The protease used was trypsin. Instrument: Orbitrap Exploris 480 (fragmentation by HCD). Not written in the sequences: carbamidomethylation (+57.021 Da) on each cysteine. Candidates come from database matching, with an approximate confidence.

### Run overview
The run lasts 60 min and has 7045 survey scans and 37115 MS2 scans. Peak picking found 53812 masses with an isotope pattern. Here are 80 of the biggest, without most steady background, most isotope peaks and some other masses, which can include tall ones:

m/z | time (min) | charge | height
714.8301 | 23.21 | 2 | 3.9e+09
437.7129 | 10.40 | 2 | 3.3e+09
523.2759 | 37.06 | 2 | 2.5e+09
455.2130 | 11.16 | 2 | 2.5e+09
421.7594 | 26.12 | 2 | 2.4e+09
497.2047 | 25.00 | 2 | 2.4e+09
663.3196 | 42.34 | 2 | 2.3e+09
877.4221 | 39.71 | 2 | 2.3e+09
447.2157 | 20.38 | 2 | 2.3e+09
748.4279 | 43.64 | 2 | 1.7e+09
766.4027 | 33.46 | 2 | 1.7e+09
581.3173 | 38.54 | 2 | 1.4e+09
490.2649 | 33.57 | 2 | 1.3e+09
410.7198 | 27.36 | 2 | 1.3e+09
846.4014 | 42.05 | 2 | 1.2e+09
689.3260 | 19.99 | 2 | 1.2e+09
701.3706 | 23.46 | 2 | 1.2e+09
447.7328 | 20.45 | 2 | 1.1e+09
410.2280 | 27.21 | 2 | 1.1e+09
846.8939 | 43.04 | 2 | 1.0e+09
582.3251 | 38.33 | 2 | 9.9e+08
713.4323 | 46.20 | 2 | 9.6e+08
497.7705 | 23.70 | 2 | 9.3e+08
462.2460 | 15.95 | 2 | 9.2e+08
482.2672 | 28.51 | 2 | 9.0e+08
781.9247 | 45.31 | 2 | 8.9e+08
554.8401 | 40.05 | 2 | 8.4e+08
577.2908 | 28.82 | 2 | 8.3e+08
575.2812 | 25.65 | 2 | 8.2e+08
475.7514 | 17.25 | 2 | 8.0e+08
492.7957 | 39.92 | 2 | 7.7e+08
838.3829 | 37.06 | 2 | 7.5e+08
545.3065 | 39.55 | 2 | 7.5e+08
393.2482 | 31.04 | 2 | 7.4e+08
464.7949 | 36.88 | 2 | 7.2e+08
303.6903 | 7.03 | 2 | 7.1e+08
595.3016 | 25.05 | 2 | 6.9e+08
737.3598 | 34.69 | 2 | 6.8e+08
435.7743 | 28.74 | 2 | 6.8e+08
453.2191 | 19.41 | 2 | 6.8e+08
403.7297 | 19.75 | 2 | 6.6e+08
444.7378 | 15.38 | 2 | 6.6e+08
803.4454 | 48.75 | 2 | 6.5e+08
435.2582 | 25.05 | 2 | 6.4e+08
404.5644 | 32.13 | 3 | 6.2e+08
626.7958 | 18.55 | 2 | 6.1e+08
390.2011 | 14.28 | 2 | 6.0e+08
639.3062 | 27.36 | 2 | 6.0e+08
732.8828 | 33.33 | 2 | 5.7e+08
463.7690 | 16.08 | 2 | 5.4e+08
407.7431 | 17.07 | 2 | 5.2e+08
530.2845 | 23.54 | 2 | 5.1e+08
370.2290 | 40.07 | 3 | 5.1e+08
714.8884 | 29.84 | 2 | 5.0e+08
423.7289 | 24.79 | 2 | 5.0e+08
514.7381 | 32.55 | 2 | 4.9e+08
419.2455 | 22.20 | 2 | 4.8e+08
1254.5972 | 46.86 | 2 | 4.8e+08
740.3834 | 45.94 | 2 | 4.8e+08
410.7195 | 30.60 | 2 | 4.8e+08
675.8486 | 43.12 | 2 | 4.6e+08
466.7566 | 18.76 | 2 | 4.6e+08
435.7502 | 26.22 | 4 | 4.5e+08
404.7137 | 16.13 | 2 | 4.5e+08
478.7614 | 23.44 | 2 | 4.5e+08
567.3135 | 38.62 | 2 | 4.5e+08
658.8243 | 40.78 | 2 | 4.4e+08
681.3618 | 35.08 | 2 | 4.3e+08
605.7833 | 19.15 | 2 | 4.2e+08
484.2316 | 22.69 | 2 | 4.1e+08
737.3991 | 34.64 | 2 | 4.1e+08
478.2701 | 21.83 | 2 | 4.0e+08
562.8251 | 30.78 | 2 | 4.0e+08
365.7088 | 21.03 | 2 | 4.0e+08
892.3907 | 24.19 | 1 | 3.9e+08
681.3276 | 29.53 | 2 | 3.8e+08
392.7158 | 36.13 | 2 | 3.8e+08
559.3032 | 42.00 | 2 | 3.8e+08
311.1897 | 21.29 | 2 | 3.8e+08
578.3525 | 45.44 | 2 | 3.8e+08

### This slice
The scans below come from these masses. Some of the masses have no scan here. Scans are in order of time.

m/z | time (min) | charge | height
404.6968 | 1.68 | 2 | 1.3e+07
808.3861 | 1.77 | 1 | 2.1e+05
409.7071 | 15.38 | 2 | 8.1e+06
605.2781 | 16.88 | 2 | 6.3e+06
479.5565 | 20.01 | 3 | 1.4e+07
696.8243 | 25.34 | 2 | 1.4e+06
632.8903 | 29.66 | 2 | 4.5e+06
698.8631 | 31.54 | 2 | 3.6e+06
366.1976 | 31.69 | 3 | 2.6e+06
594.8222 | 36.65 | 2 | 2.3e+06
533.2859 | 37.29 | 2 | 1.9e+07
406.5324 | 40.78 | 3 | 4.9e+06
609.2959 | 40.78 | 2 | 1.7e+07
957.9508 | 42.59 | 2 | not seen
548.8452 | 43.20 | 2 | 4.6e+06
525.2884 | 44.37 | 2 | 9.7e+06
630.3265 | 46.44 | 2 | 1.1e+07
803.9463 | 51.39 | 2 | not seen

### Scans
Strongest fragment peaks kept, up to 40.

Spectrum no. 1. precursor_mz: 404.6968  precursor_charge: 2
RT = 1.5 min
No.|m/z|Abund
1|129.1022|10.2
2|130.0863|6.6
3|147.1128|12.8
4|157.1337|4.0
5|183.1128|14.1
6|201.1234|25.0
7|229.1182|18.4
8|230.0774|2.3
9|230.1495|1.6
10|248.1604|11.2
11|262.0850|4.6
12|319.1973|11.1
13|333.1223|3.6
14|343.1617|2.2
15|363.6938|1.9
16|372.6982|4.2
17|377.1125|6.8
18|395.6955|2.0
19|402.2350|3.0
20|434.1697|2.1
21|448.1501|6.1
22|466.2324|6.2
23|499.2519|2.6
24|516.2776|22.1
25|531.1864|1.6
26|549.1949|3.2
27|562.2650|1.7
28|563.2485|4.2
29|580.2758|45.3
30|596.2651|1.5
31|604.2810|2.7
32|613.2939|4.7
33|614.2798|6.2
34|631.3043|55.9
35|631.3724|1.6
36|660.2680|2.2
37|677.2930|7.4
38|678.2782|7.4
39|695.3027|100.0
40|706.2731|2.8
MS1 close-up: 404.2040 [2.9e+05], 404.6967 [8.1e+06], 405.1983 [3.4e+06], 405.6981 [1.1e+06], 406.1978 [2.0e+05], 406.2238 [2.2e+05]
Fragment matches: y1 +K (147.1128), y2 +T (248.1604), y3 +A (319.1973), y4 +M[+15.9949] (466.2324), y5 +N (580.2758), y6 +D (695.3027), b2 +LD (229.1182), b3 +N (343.1617), y1-H2O (129.1022), y1-NH3 (130.0863), y2-H2O (230.1495), y4-CH4SO (402.2350), y5-CH4SO (516.2776), y5-H2O (562.2650), y5-NH3 (563.2485), y6-CH4SO (631.3043), y6-H2O (677.2930), y6-NH3 (678.2782), a2 (201.1234), precursor-CH4SO++ (372.6982), precursor-H2O++ (395.6955), internal-DN (230.0774), internal-NM[+15.9949] (262.0850), internal-NM[+15.9949]A (333.1223), internal-DNM[+15.9949] (377.1125), internal-NM[+15.9949]AT (434.1697), internal-DNM[+15.9949]A (448.1501)
Peptide: LDNM[+15.9949]ATK [very high, 99%]

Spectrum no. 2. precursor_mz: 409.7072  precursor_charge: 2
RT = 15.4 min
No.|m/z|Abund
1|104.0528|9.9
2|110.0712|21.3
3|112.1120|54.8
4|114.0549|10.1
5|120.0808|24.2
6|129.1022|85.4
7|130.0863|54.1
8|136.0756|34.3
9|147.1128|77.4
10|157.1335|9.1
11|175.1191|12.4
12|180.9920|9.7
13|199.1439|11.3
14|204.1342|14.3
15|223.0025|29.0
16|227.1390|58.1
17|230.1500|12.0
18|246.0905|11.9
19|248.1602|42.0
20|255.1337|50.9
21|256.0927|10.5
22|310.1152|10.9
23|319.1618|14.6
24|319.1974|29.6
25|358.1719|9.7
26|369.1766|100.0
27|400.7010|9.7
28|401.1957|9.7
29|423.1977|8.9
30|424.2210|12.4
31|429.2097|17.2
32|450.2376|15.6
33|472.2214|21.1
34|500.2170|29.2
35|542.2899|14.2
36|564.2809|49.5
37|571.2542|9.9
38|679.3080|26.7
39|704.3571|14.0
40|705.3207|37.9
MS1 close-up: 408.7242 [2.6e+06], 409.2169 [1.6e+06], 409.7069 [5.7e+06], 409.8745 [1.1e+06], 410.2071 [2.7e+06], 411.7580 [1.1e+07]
Compared with scan 1, the neutral mass is about 10.02 Da heavier. Recurring here: scan 1's y1, y2 and y3.
Fragment matches: y1 +K (147.1128), y2 +T (248.1602), y3 +A (319.1974), y4 +M (450.2376), y5 +N (564.2809), y6 +D (679.3080), b2 +[+26.0157]-LD (255.1337), b3 +N (369.1766), b4 +M (500.2170), b5 +A (571.2542), y1-H2O (129.1022), y1-NH3 (130.0863), y2-H2O (230.1500), a1 (112.1120), a2 (227.1390), a4 (472.2214), precursor-H2O++ (400.7010), precursor-NH3++ (401.1957), internal-NM (246.0905), immonium M (104.0528)
Peptide: [+26.0157]-LDNMATK [high, 90%]

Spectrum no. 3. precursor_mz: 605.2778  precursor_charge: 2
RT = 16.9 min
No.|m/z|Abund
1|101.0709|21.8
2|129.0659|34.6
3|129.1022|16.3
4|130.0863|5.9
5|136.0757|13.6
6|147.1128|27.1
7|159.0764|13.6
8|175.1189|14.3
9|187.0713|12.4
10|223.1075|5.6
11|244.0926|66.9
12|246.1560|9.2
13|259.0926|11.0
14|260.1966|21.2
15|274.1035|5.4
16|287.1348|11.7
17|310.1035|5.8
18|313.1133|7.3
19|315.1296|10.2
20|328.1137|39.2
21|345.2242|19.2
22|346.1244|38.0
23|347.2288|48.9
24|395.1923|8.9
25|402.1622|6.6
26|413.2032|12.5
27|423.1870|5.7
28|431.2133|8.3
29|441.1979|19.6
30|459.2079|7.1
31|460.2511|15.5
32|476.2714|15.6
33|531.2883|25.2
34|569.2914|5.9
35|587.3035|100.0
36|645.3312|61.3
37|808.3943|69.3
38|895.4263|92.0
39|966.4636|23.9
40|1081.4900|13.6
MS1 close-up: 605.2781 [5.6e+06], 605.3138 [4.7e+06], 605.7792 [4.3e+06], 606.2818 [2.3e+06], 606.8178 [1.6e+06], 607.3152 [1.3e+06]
Fragment matches: y1 +R (175.1189), y2 +A (246.1560), y3 +V (345.2242), y4 +D (460.2511), y5 +A (531.2883), y6 +N (645.3312), y7 +Y (808.3943), y8 +S (895.4263), y9 +A (966.4636), y10 +D (1081.4900), b2 +GA (129.0659), b3 +D (244.0926), b4 +A (315.1296), b5 +S (402.1622), a2 (101.0709), a4 (287.1348), internal-AS (159.0764), internal-AD (187.0713), internal-DAS (274.1035), immonium Y (136.0757)
Peptide: GADASYNADVAR [very high, 99%]

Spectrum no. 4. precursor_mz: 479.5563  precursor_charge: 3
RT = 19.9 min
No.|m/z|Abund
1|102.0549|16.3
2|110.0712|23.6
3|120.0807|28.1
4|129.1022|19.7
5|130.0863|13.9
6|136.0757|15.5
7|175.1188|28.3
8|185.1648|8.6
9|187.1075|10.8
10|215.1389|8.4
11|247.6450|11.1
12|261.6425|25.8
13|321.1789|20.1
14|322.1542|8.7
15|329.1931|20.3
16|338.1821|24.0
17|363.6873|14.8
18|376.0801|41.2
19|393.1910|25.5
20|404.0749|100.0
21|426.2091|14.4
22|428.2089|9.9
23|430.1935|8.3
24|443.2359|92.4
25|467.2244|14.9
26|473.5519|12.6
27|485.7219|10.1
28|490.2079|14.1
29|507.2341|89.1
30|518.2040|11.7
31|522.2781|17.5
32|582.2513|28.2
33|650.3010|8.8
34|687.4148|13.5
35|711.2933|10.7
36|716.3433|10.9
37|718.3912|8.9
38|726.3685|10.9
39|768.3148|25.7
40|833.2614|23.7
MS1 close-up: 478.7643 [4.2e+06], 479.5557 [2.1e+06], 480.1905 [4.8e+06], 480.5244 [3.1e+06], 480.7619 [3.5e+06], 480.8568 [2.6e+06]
Fragment matches: y1 +R (175.1188), y2 +Y (338.1821), y3 +E (467.2244), y4 +D (582.2513), y5 +E (711.2933), y6 +G (768.3148), y10++ (650.3010), b4 (522.2781), b4++ (261.6425), b6 +FG (726.3685), b6++ (363.6873), b7++ +E (428.2089), b8++ +D (485.7219), precursor-H2O+++ (473.5519), immonium E (102.0549), immonium H (110.0712), immonium F (120.0807), immonium Y (136.0757)
Peptide: HRVEFGEDEYR [very high, 99%]

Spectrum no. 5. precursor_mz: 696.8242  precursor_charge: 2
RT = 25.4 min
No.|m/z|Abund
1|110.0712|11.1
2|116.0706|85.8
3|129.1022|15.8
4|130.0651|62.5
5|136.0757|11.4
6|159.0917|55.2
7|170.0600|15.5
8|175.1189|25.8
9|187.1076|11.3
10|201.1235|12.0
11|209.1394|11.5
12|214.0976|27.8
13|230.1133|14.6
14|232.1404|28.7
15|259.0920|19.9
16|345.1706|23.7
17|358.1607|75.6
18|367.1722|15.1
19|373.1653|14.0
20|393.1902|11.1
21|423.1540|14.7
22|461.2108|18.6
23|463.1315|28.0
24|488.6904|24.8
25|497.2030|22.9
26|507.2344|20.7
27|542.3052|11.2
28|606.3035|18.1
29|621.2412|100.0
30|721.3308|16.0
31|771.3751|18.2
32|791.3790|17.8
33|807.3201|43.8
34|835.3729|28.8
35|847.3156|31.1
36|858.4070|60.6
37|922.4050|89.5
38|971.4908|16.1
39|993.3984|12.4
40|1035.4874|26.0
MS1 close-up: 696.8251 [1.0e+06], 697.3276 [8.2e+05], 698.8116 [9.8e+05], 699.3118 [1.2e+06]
Fragment matches: nothing assigned
Peptide: unknown

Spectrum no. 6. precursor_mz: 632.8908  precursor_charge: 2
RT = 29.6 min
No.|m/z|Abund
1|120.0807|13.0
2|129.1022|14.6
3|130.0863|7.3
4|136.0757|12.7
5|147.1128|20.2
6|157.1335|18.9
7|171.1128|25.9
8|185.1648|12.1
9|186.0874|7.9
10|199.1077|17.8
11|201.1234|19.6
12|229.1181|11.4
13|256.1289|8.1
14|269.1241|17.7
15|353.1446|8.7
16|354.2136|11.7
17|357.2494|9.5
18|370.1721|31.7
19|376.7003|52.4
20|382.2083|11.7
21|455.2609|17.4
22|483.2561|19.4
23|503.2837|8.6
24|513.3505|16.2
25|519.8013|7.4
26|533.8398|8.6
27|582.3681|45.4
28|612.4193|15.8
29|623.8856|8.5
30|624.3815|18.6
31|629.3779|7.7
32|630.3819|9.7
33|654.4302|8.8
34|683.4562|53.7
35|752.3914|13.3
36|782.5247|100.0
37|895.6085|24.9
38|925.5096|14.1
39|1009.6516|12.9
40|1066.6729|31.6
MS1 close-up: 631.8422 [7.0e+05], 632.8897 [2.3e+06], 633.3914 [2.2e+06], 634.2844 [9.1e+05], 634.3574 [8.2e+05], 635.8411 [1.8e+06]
Fragment matches: y1 +K (147.1128), y3 +PL (357.2494), y4 +R (513.3505), y5 +V (612.4193), y6 +A (683.4562), y7 +V (782.5247), y8 +I (895.6085), y9 +N (1009.6516), y10 +G (1066.6729), y10++ (533.8398), y11++ +P (582.3681), b2 +TP (199.1077), b3 +G (256.1289), b4 +N (370.1721), b5 +I (483.2561), y1-H2O (129.1022), y1-NH3 (130.0863), b4-NH3 (353.1446), a2 (171.1128), a5 (455.2609), precursor-H2O++ (623.8856), precursor-NH3++ (624.3815), internal-PGN (269.1241), internal-PGNI (382.2083)
Peptide: TPGNIVAVRPLK [very high, 99%]

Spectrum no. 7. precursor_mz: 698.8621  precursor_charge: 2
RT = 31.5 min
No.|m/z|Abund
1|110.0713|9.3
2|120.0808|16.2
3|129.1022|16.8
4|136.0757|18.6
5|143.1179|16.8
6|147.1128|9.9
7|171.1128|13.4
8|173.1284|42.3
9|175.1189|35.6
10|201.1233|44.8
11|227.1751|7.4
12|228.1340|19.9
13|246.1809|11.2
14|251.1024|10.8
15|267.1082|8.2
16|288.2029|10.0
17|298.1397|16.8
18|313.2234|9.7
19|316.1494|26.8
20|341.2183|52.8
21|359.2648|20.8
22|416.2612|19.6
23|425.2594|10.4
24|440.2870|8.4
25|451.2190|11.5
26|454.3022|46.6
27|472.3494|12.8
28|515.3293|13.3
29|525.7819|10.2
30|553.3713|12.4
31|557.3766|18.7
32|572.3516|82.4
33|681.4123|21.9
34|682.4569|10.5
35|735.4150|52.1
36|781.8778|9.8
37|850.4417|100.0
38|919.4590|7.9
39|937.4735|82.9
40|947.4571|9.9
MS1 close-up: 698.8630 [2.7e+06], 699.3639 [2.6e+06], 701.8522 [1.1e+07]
Fragment matches: nothing assigned
Peptide: no peptide assigned

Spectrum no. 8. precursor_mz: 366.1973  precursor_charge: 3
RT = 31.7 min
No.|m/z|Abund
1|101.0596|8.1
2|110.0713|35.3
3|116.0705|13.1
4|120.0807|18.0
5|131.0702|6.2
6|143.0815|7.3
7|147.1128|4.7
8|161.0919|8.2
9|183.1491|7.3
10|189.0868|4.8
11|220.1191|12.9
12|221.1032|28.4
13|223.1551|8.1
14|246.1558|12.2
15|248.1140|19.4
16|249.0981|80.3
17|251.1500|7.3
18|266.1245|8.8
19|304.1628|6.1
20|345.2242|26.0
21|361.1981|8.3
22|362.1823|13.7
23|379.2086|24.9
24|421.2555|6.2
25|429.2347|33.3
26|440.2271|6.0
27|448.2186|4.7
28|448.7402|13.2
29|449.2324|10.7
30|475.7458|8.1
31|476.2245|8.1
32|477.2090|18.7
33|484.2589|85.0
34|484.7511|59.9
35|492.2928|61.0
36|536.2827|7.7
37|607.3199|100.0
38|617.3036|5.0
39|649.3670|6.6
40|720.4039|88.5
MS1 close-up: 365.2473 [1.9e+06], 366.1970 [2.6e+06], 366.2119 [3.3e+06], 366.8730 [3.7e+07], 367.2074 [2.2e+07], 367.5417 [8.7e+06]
Fragment matches: nothing assigned
Peptide: unknown
Seems to contain ions of: LQHIDFVRA, charge 3, m/z 366.87; its peaks: y2 (246.1558), y3 (345.2242), b3 (379.2086), b4 (492.2928), b5 (607.3199), y6 (720.4039)

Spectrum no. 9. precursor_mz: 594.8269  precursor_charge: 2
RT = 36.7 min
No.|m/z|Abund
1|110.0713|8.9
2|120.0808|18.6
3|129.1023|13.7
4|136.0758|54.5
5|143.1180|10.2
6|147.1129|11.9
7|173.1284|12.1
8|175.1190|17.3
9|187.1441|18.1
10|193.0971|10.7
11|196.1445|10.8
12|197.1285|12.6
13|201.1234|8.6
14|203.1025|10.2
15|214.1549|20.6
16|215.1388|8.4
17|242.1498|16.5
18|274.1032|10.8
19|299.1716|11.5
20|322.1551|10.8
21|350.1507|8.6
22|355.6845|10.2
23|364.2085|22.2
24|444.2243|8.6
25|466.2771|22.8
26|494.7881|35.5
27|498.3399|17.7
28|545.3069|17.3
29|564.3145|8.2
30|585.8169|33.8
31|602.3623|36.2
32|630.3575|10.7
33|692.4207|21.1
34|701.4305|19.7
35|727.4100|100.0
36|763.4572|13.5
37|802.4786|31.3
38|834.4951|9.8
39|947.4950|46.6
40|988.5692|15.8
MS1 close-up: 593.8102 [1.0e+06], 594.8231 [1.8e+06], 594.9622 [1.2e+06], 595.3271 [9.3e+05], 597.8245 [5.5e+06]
Fragment matches: y6 (630.3575), y7 +P (727.4100), y7++ (364.2085), y9 +GY (947.4950), b2 +QL (242.1498), b3 +G (299.1716), b4-H2O (444.2243), a2 (214.1549), precursor-H2O++ (585.8169), immonium Y (136.0758)
Peptide: QLGYPGAVLRD [high, 85%]; or anything else [very low, 15%]

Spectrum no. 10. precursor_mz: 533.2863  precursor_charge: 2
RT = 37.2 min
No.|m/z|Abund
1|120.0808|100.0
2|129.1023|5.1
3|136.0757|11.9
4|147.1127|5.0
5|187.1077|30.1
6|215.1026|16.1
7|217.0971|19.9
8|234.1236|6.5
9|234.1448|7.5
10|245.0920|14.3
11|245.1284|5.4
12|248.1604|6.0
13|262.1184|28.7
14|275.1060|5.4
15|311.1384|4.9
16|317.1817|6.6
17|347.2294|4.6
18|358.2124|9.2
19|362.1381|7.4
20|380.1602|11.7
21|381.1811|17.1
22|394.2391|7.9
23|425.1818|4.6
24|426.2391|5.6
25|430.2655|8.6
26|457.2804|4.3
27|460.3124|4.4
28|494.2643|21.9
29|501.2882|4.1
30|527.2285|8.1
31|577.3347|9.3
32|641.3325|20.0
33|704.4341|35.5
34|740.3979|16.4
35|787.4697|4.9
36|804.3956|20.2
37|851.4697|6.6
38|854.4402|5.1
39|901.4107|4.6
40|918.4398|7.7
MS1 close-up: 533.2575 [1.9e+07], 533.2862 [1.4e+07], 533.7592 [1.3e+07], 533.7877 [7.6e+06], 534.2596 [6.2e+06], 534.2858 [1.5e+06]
Fragment matches: y1 +K (147.1127), y2 +T (248.1604), y3 +V (347.2294), y4 +L (460.3124), y6 +PF (704.4341), y7 +M[+15.9949] (851.4697), y7++ (426.2391), b2 +DV (215.1026), b3 +M[+15.9949] (362.1381), y1-H2O (129.1023), y7-CH4SO (787.4697), y7-CH4SO++ (394.2391), a2 (187.1077), precursor-CH4SO++ (501.2882), internal-PF (245.1284), internal-PFL (358.2124), internal-PFLV (457.2804), immonium F (120.0808)
Peptide: DVM[+15.9949]PFLVTK [very high, 99%]
Probably mixed in: FNYFIM[+15.9949]SK, charge 2, m/z 533.26; its peaks: y2 (234.1448), b2 (262.1184), y3 (381.1811), b3 (425.1818), y4 (494.2643), y5 (641.3325), y6 (804.3956), y7 (918.4398)

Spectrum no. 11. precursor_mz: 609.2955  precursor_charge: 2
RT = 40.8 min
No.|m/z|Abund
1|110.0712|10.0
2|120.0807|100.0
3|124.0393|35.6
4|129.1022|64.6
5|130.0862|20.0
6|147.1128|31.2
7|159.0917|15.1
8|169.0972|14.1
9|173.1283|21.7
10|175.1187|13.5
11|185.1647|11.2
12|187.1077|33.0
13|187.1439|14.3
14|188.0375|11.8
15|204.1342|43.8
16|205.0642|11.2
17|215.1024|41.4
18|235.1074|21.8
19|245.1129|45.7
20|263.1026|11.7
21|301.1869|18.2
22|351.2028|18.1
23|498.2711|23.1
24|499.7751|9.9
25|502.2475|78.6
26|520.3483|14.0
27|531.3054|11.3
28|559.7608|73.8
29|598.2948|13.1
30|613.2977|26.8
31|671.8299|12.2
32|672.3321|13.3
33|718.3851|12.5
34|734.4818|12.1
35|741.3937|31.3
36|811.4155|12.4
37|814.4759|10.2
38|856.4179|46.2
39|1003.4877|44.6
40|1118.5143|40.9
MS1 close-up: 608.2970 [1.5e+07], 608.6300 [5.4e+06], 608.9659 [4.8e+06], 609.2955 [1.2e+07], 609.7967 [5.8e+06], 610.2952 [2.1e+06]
Fragment matches: y1 +K (147.1128), y2 +G (204.1342), y3 +F (351.2028), y4 +F (498.2711), y5 +D (613.2977), y6 +K (741.3937), y7 +D (856.4179), y8 +F (1003.4877), y8++ (502.2475), y9 +D (1118.5143), y9++ (559.7608), b2 +VD (215.1024), y1-H2O (129.1022), y1-NH3 (130.0862), a2 (187.1077), internal-DF-CO (235.1074), internal-DF (263.1026), immonium F (120.0807)
Peptide: VDFDKDFFGK [very high, 99%]

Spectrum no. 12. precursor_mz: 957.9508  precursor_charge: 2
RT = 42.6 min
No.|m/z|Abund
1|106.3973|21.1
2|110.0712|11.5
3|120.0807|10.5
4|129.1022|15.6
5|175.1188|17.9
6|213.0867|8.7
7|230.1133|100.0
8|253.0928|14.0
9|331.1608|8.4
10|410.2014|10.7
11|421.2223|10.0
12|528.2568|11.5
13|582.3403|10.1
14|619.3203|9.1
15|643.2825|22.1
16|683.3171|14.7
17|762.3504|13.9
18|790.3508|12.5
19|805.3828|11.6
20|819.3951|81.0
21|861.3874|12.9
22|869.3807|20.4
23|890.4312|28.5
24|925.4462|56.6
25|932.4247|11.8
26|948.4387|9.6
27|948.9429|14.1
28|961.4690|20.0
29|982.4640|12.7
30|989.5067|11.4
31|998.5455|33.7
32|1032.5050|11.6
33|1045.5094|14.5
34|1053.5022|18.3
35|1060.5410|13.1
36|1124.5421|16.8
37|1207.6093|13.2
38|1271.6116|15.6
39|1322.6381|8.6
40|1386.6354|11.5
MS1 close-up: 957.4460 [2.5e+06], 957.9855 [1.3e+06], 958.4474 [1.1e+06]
Fragment matches: nothing assigned
Peptide: not identified

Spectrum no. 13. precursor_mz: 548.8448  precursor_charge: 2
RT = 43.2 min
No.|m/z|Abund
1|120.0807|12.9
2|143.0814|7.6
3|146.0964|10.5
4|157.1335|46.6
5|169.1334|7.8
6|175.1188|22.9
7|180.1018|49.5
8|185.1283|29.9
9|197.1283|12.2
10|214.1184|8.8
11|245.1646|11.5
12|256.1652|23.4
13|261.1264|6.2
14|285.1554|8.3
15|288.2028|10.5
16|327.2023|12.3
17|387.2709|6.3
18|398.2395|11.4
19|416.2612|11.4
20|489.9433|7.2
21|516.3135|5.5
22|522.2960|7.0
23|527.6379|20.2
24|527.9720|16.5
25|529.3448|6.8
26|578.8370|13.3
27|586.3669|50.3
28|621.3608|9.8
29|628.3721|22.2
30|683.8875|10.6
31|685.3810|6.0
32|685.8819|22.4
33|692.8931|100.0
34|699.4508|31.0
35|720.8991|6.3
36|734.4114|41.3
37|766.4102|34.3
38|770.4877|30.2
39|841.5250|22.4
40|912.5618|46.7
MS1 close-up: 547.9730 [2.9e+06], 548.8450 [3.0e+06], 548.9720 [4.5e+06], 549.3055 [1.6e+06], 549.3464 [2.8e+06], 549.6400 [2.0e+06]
Fragment matches: y1 +R (175.1188), y2 +I (288.2028), y4 +GA (416.2612), y5 +L (529.3448), y6 +G (586.3669), y7 +L (699.4508), y8 +A (770.4877), y9 +A (841.5250), y10 +A (912.5618), b2 +AI (185.1283), b3 +A (256.1652), b4 +A (327.2023), b5 +A (398.2395), a2 (157.1335), internal-AA (143.0814), internal-AAA (214.1184)
Peptide: AIAAALGLGAIR [very high, 99%]

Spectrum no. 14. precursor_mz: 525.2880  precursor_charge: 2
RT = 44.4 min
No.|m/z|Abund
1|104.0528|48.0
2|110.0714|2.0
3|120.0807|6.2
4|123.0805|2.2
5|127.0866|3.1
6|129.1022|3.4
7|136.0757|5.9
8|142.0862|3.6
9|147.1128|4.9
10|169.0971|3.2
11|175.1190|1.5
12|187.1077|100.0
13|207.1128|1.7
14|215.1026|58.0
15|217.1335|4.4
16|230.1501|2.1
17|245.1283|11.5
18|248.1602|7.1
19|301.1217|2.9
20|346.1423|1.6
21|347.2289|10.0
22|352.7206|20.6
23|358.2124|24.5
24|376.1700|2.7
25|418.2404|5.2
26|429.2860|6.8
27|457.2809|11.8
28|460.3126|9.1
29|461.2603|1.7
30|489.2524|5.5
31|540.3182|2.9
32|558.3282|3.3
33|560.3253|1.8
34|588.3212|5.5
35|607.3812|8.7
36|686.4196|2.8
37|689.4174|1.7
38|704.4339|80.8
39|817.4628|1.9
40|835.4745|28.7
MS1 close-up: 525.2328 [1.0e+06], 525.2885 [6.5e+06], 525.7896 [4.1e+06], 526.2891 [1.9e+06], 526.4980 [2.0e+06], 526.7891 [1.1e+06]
Against scan 10, this peptide measures about 16.00 Da lighter. Recurring here: scan 10's b2, y1, y2, y3, y4 and y6. Shifted by that mass, divided by the ion's charge: that scan's b3 to 346.1423, y7 to 835.4745, y7++ to 418.2404.
Fragment matches: y1 +K (147.1128), y2 +T (248.1602), y3 +V (347.2289), y4 +L (460.3126), y5 +F (607.3812), y6 +P (704.4339), y6++ (352.7206), y7 +M (835.4745), y7++ (418.2404), b2 +DV (215.1026), b3 +M (346.1423), y1-H2O (129.1022), y2-H2O (230.1501), y6-H2O (686.4196), y7-H2O (817.4628), a2 (187.1077), internal-PF-CO (217.1335), internal-PF (245.1283), internal-PFL (358.2124), internal-MPF (376.1700), internal-PFLV (457.2809), internal-MPFL (489.2524), internal-PFLVT (558.3282), immonium M (104.0528), immonium F (120.0807)
Peptide: DVMPFLVTK [very high, 99%]

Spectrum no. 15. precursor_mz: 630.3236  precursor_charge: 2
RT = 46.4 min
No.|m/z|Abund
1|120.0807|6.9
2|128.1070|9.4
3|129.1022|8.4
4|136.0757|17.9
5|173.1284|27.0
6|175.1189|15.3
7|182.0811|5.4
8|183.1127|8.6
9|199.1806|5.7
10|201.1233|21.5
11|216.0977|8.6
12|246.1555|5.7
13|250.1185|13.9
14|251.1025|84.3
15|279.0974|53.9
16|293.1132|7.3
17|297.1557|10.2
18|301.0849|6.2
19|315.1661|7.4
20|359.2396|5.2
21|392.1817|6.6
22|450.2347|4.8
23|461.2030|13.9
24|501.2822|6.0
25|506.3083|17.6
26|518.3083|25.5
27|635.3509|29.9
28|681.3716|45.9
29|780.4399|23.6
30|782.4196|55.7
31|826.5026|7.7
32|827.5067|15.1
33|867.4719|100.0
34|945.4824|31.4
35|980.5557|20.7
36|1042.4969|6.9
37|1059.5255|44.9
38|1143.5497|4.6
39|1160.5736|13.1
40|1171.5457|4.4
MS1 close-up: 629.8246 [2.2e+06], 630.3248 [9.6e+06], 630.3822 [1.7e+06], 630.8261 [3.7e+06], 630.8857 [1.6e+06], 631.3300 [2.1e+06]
Fragment matches: y1 +R (175.1189), y2 +A (246.1555), y3 +I (359.2396), y4 +F (506.3083), y5 +E (635.3509), y6 +F (782.4196), y7 +Y (945.4824), y8 +N (1059.5255), y9 +T (1160.5736), b2 +VT (201.1233), b3 +N (315.1661), y8-NH3 (1042.4969), y9-NH3 (1143.5497), b2-H2O (183.1127), b3-H2O (297.1557), b4-NH3 (461.2030), a2 (173.1284), internal-TN (216.0977), immonium F (120.0807), immonium Y (136.0757)
Peptide: VTNYFEFIAR [very high, 99%]

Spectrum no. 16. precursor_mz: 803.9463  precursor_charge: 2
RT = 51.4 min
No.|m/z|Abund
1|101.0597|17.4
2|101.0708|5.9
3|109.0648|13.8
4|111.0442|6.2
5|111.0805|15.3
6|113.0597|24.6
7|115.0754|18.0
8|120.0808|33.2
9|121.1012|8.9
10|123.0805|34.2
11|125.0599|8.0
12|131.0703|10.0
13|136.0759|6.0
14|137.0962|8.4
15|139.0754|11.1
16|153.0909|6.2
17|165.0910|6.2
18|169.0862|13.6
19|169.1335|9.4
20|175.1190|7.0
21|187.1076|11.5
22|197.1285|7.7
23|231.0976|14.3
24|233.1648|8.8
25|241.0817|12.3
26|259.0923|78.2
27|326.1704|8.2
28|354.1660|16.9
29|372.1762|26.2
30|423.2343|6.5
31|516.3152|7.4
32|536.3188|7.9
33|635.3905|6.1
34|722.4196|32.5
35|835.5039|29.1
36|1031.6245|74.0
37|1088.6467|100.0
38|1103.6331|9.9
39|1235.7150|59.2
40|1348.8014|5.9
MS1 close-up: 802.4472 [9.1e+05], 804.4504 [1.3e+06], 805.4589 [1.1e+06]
Fragment matches: y1 +R (175.1190), y3 +TF (423.2343), y4 +L (536.3188), y5 +V (635.3905), y6 +S (722.4196), y7 +L (835.5039), y9 +PV (1031.6245), y9++ (516.3152), y10 +G (1088.6467), y11 +F (1235.7150), y12 +I (1348.8014), b2 +EE (259.0923), b3 +I (372.1762), b2-H2O (241.0817), b3-H2O (354.1660), a2 (231.0976), internal-PV-CO (169.1335), internal-SV (187.1076), internal-PV (197.1285), immonium F (120.0808)
Peptide: EEIFGPVLSVLTFR [very high, 99%]

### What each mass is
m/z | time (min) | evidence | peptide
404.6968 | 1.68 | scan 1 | LDNM[+15.9949]ATK
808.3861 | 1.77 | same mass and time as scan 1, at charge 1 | LDNM[+15.9949]ATK
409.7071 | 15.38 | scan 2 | [+26.0157]-LDNMATK
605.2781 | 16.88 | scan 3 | GADASYNADVAR
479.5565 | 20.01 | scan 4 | HRVEFGEDEYR
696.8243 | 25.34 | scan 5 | unknown
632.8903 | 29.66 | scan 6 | TPGNIVAVRPLK
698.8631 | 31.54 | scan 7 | unknown
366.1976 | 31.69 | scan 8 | unknown
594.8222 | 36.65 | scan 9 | QLGYPGAVLRD
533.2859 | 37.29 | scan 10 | DVM[+15.9949]PFLVTK
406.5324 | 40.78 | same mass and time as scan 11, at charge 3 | VDFDKDFFGK
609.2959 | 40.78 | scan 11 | VDFDKDFFGK
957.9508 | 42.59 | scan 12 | unknown
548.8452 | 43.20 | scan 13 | AIAAALGLGAIR
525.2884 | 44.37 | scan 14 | DVMPFLVTK
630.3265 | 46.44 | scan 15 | VTNYFEFIAR
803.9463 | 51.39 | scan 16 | EEIFGPVLSVLTFR